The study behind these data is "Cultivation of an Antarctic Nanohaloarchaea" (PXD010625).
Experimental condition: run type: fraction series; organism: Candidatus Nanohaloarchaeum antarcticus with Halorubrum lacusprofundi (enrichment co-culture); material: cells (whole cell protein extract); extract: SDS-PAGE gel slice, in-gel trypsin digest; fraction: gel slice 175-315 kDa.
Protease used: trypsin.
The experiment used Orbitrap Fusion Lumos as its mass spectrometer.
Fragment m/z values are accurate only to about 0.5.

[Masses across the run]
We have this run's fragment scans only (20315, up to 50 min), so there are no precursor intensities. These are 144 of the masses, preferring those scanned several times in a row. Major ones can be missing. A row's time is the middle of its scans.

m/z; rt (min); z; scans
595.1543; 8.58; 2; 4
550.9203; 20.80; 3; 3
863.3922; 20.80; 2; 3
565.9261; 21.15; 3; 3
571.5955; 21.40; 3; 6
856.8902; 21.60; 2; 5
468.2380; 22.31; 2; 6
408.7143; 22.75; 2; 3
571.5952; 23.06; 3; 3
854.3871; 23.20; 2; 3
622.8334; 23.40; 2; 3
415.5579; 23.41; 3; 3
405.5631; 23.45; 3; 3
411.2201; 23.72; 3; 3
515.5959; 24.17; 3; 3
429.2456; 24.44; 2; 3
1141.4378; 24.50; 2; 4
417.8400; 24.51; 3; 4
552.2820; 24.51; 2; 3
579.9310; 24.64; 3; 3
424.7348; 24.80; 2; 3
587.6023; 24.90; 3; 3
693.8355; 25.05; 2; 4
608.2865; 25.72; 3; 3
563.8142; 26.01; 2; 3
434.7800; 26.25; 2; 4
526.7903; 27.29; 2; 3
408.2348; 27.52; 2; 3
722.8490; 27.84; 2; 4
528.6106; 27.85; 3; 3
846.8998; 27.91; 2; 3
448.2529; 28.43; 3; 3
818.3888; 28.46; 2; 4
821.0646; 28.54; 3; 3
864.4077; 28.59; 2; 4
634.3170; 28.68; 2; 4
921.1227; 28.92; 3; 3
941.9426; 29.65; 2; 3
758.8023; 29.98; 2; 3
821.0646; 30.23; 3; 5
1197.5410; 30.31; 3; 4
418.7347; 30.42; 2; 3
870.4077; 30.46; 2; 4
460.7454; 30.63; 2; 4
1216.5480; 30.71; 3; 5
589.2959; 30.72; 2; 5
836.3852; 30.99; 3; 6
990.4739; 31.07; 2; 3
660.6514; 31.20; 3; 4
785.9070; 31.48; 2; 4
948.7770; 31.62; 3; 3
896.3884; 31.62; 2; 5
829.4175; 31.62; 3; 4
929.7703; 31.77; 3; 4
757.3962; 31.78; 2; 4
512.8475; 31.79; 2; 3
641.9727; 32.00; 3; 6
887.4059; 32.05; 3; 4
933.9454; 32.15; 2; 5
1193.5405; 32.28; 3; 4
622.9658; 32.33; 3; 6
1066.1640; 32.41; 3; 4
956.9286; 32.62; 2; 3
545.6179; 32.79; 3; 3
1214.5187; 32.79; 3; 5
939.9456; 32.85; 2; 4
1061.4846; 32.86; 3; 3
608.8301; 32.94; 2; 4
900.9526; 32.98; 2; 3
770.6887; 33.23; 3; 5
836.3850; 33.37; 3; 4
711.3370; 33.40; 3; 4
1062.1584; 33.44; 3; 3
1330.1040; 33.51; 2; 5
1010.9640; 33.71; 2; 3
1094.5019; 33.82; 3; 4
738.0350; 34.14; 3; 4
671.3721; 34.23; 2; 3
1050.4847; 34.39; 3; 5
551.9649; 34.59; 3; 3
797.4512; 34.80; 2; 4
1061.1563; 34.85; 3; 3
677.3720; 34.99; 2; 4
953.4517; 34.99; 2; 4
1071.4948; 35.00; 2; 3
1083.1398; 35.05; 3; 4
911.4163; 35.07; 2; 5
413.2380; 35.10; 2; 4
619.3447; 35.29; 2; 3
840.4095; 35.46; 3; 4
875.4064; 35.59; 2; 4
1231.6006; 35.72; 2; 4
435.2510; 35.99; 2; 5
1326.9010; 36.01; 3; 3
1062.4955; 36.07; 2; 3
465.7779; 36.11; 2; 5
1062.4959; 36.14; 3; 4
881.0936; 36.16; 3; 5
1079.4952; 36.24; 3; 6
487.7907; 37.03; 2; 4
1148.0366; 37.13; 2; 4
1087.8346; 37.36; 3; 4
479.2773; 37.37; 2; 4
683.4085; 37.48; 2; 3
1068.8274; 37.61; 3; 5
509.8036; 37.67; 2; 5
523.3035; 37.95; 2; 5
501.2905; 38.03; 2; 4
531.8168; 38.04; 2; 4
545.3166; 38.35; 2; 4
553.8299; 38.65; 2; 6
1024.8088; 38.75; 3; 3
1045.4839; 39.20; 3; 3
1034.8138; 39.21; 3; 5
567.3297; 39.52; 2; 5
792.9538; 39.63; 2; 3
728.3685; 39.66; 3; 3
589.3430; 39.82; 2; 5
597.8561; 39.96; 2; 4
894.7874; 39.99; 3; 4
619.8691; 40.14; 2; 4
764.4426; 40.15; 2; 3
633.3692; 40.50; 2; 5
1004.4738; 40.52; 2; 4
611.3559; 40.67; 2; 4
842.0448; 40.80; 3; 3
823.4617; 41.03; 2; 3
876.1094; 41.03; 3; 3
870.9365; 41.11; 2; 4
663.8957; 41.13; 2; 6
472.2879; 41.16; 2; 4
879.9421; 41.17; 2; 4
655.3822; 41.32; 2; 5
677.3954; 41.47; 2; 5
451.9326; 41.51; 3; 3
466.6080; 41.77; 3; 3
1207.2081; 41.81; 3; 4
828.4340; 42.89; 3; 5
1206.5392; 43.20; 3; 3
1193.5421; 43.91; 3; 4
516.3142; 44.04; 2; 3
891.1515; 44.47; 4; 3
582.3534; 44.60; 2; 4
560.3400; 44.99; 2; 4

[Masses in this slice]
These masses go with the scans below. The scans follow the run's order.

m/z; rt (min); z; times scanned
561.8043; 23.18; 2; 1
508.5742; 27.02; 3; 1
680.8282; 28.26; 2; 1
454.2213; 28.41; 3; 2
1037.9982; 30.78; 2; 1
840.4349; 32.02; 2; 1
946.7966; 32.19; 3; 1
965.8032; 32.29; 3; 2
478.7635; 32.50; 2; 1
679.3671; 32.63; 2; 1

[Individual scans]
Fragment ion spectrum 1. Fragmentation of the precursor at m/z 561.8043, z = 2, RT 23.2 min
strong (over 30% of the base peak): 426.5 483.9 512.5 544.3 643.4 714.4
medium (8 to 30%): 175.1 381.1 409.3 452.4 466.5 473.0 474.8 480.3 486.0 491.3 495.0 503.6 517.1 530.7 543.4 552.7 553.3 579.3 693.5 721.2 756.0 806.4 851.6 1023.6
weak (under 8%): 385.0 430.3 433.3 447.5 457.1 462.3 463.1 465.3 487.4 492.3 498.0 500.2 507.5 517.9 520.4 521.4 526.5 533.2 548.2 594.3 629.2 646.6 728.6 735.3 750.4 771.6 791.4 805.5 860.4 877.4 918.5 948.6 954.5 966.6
Labelled peaks: y1 at 175.1, a4 at 381.1, b4 at 409.3, y8²⁺ at 426.5, y4 at 430.3, b5-H2O at 462.3, b10²⁺ or y9-H2O²⁺ at 474.8, b5 at 480.3, y9²⁺ at 483.9, y10²⁺ at 512.5, y5 at 544.3, precursor-H2O²⁺ at 552.7, b6 at 579.3, y6 at 643.4, b7 at 693.5, y7 at 714.4, b8 at 806.4, y8 at 851.6, b9-NH3 at 860.4, b9 at 877.4, y9 at 966.6, y10 at 1023.6
Sequence: VGDHAVNIAAR (99%)

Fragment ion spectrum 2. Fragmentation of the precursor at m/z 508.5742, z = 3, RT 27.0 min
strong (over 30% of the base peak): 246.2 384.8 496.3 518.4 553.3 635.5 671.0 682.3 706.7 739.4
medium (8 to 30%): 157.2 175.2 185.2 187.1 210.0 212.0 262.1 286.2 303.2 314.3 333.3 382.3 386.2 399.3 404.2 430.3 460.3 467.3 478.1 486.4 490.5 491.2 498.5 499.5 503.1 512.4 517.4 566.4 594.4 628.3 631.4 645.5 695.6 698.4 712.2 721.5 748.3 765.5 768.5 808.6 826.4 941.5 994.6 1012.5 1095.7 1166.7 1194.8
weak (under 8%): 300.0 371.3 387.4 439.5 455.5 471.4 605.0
Labelled peaks: y1-H2O at 157.2, y1 at 175.2, y2 at 262.1, b3 at 286.2, y3 at 333.3, a4 at 371.3, b4 at 399.3, y9²⁺ at 471.4, b10²⁺ at 486.4, y4 at 496.3, b5 at 512.4, y5 at 553.3, b6-NH3 at 566.4, y6 at 682.3, b7 at 698.4, y7 at 739.4, y8 at 826.4, y9 at 941.5, y10 at 1012.5
Sequence: NGNIIADSGEGYASR (99%)

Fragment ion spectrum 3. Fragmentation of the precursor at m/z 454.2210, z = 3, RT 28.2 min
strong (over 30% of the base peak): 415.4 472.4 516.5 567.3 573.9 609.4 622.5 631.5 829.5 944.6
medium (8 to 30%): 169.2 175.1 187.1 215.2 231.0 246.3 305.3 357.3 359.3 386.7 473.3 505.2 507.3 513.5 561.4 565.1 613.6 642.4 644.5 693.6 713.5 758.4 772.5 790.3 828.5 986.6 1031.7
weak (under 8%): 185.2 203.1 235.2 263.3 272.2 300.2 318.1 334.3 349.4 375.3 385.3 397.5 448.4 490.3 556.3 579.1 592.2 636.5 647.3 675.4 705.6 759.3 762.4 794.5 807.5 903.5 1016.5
Labelled peaks: y1 at 175.1, a2 at 187.1, b2 at 215.2, y2 at 246.3, y5²⁺ at 305.3, y3 at 359.3, y6²⁺ at 386.7, y7²⁺ at 415.4, y4 at 472.4, y4 M+1 at 473.3, y9-H2O²⁺ at 507.3, y9²⁺ at 516.5, y10²⁺ at 573.9, y5 at 609.4, y11-H2O²⁺ at 622.5, y11²⁺ at 631.5, y6 at 772.5, y7 at 829.5, y8 at 944.6, y9 at 1031.7
Sequence: VDDSDGYHLLAR (99%)

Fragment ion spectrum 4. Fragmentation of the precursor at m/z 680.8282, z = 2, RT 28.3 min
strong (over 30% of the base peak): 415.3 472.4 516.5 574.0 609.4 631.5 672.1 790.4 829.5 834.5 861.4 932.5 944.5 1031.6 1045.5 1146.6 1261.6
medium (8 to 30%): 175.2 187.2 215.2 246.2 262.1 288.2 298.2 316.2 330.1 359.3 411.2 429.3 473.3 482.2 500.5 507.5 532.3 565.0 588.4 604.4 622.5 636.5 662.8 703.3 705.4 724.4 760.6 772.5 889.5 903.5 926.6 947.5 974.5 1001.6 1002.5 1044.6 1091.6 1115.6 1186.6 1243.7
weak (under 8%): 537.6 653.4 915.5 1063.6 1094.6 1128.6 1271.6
The same neutral mass as scan 3, at another charge and at about the same time. Shared peaks include scan 3's y6, y7, y7²⁺, y8, y9, y9²⁺, y10²⁺ and y11²⁺.
Labelled peaks: y1 at 175.2, a2 at 187.2, b2 at 215.2, y2 at 246.2, b3 at 330.1, y3 at 359.3, y7²⁺ at 415.3, y4 at 472.4, y4 M+1 at 473.3, y9-H2O²⁺ at 507.5, y9²⁺ at 516.5, b5 at 532.3, y10-H2O²⁺ at 565.0, y10²⁺ at 574.0, y5 at 609.4, y11-H2O²⁺ at 622.5, y11²⁺ at 631.5, precursor-H2O²⁺ at 672.1, y6 at 772.5, y7 at 829.5, b8 at 889.5, y8-H2O at 926.6, y8 at 944.5, b9 at 1002.5, y9 at 1031.6, b10 at 1115.6, y10-H2O at 1128.6, y10 at 1146.6, b11 at 1186.6, y11 at 1261.6
Sequence: VDDSDGYHLLAR (99%)

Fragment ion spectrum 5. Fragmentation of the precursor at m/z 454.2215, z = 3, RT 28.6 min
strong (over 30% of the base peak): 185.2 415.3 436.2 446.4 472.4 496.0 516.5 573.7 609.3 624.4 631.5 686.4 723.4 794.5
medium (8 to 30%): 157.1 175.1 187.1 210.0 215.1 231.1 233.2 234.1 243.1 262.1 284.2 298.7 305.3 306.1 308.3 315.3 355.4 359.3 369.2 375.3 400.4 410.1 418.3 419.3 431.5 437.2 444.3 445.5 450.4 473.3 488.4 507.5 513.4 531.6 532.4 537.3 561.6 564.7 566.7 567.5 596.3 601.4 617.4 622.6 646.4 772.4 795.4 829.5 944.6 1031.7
The same neutral mass as scan 4, in a different charge state and at about the same time. Shared peaks include scan 4's y6, y7, y7²⁺, y8, y9, y9²⁺, y10²⁺ and y11²⁺.
Labelled peaks: y1 at 175.1, a2 at 187.1, b2 at 215.1, y5²⁺ at 305.3, y3 at 359.3, y7²⁺ at 415.3, b8-H2O²⁺ at 436.2, b8²⁺ at 445.5, y4 at 472.4, y4 M+1 at 473.3, y9²⁺ at 516.5, y10²⁺ at 573.7, y5 at 609.3, y11²⁺ at 631.5, y6 at 772.4, y7 at 829.5, y8 at 944.6, y9 at 1031.7
Sequence: VDDSDGYHLLAR (99%)

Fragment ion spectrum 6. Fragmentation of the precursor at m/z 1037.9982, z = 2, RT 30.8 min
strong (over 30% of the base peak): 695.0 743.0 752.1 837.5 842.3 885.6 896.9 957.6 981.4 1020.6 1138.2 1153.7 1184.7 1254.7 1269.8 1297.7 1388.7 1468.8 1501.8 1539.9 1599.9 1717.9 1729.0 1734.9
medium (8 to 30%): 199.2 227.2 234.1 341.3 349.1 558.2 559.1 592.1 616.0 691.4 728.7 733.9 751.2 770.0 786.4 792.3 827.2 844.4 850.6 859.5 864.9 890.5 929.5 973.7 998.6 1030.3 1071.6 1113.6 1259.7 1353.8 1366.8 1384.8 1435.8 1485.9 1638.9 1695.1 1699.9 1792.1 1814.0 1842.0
Labelled peaks: a2 at 199.2, b2 at 227.2, y2 at 234.1, b3 at 341.3, y6 at 691.4, b8 at 842.3, b9 at 998.6, b10 at 1113.6, b11 at 1184.7, b12 at 1297.7, b13-H2O at 1366.8, b13 at 1384.8, y13 at 1435.8, b14-NH3 at 1468.8, b14 at 1485.9, b15 at 1599.9, b16 at 1729.0, y16 at 1734.9, a17 at 1814.0, b17 at 1842.0
Sequence: LLNPSDSDRDALSTNELTN (99%)

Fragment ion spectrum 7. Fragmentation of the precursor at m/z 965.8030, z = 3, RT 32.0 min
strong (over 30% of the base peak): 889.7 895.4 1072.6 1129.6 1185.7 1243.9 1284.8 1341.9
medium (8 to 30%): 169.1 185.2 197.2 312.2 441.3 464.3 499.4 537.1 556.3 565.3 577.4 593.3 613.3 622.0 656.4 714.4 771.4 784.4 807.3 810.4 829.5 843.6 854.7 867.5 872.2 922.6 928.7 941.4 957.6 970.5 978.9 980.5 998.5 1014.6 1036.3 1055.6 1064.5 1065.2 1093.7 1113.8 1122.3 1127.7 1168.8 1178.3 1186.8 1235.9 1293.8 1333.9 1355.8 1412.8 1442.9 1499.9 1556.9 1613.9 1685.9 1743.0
Labelled peaks: a2 at 185.2, y4 at 464.3, y9²⁺ at 537.1, y5 at 577.4, y10²⁺ at 593.3, y6 at 714.4, y7 at 829.5, y15²⁺ at 872.2, y24³⁺ at 895.4, y16²⁺ at 928.7, y8 at 957.6, y18²⁺ at 1036.3, y19-H2O²⁺ or y9-NH3 at 1055.6, y19²⁺ at 1064.5, y9 at 1072.6, y20²⁺ at 1122.3, y10 at 1185.7, y22²⁺ at 1243.9, y11 at 1284.8, y23²⁺ at 1293.8, y24²⁺ at 1341.9, y12 at 1355.8, y13 at 1442.9, y14 at 1556.9, y15 at 1743.0
Sequence: LVPVDEDGNTLE(cam)NSAVLDQDHLSTTR (50%)

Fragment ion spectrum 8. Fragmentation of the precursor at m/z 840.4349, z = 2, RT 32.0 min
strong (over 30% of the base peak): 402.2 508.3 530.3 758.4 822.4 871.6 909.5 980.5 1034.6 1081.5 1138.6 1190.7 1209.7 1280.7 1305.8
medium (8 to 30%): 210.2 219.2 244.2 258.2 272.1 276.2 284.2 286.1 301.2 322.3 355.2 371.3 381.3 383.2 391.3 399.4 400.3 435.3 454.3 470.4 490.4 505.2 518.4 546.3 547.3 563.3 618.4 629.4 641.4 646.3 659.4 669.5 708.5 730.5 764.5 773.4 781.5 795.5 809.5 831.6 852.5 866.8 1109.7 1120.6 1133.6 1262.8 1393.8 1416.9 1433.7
Labelled peaks: a2 at 219.2, y5 at 402.2, b4 at 490.4, y6 at 530.3, b5 at 547.3, a6 at 618.4, b6-NH3 at 629.4, y7-H2O at 641.4, b6 at 646.3, y7 at 659.4, y8 at 758.4, a7 at 781.5, b7 at 809.5, precursor-H2O²⁺ at 831.6, y9 at 871.6, y10 at 1034.6, y11 at 1133.6, y12 at 1190.7, y13 at 1305.8, y14 at 1433.7
Sequence: VFQDGVYIVEKPTGGA (99%)

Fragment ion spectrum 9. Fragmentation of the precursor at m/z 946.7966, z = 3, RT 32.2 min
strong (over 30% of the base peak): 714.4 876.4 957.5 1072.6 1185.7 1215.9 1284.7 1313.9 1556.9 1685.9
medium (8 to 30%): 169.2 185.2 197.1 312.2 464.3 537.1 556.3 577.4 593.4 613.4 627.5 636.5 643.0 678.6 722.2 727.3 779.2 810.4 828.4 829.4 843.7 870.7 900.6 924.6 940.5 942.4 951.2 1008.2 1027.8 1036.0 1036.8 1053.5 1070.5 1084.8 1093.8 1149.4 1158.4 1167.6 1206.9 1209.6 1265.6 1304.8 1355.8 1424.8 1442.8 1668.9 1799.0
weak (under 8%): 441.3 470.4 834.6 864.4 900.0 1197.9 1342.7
Labelled peaks: a2 at 185.2, y4 at 464.3, y9²⁺ at 537.1, y5 at 577.4, y10²⁺ at 593.4, y11²⁺ at 643.0, y12²⁺ at 678.6, y6 at 714.4, y13²⁺ at 722.2, y14²⁺ at 779.2, y7 at 829.4, y15-H2O²⁺ at 834.6, y15²⁺ at 843.7, y24³⁺ at 876.4, y16²⁺ at 900.0, y8-NH3 at 940.5, y8 at 957.5, y19²⁺ at 1036.0, y9 at 1072.6, y20²⁺ at 1093.8, y21²⁺ at 1158.4, y10-H2O at 1167.6, y10 at 1185.7, y22²⁺ at 1215.9, y23²⁺ or b12-NH3 at 1265.6, y11 at 1284.7, y24-H2O²⁺ at 1304.8, y24²⁺ at 1313.9, y12 at 1355.8, y13-H2O at 1424.8, y13 at 1442.8, y14 at 1556.9, y15-NH3 at 1668.9, y15 at 1685.9, y16 at 1799.0
Sequence: LVPVDEDGNTLENSAVLDQDHLSTTR (99%)

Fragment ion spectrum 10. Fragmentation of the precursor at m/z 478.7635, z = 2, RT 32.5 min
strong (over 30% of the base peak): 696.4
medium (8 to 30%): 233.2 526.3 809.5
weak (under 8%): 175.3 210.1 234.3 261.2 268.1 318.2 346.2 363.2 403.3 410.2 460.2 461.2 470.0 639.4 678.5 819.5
Labelled peaks: y1 at 175.3, a2 at 233.2, b2 at 261.2, b3 at 318.2, y3-NH3 at 346.2, y3 at 363.2, y4 at 526.3, y5 at 639.4, y6-H2O at 678.5, y6 at 696.4, y7 at 809.5
Sequence: FLGLYTSR (99%)

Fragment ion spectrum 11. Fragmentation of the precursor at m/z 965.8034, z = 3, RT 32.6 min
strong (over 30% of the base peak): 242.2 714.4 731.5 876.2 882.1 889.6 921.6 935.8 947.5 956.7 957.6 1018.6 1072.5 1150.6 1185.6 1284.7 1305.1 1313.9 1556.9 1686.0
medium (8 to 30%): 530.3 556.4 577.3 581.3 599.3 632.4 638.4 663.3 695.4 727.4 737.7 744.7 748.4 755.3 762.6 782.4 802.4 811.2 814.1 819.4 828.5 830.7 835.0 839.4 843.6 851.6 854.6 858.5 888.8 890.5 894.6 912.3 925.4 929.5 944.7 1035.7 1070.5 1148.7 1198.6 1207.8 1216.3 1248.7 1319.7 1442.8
Labelled peaks: a2 at 242.2, y5 at 577.3, b5 at 581.3, y6 at 714.4, b13²⁺ at 727.4, y15²⁺ at 843.6, y24³⁺ at 876.2, y8 at 957.6, y9 at 1072.5, y10 at 1185.6, b22-H2O²⁺ at 1207.8, y11 at 1284.7, y24²⁺ at 1313.9, y13 at 1442.8, y14 at 1556.9, y15 at 1686.0
Sequence: (cam)-LVPVDEDGNTLENSAVLDQDHLSTTR (30%) / LVPVD(cam)EDGNTLENSAVLDQDHLSTTR (25%) / LVPVDED(cam)GNTLENSAVLDQDHLSTTR (5%) / LVPVDE(cam)DGNTLENSAVLDQDHLSTTR (5%)

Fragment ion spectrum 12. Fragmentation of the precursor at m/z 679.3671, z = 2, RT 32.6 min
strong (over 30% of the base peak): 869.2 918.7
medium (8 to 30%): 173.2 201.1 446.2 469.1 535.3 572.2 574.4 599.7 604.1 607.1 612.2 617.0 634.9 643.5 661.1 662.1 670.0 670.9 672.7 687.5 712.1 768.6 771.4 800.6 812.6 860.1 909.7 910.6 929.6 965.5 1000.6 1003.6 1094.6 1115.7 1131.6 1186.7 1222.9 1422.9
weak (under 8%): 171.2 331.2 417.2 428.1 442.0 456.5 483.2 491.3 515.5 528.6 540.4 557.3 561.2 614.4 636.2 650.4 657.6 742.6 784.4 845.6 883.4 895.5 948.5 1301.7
Labelled peaks: b2 at 171.2, y3 at 331.2, y5 at 574.4, precursor-H2O²⁺ at 670.0, y6 at 687.5, y7 at 800.6, y8 at 929.6, y9 at 1000.6, y10 at 1115.7, y11 at 1186.7
Sequence: VAADAELLQDVGR via the M+1 peak (90%)

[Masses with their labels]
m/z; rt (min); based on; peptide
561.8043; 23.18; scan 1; VGDHAVNIAAR
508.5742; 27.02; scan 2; NGNIIADSGEGYASR
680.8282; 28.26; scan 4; VDDSDGYHLLAR
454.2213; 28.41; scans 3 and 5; VDDSDGYHLLAR
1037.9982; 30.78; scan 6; LLNPSDSDRDALSTNELTN
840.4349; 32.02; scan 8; VFQDGVYIVEKPTGGA
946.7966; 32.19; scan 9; LVPVDEDGNTLENSAVLDQDHLSTTR
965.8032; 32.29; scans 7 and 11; LVPVDEDGNTLE(cam)NSAVLDQDHLSTTR (uncertain)
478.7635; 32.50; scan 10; FLGLYTSR
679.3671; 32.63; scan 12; VAADAELLQDVGR via the M+1 peak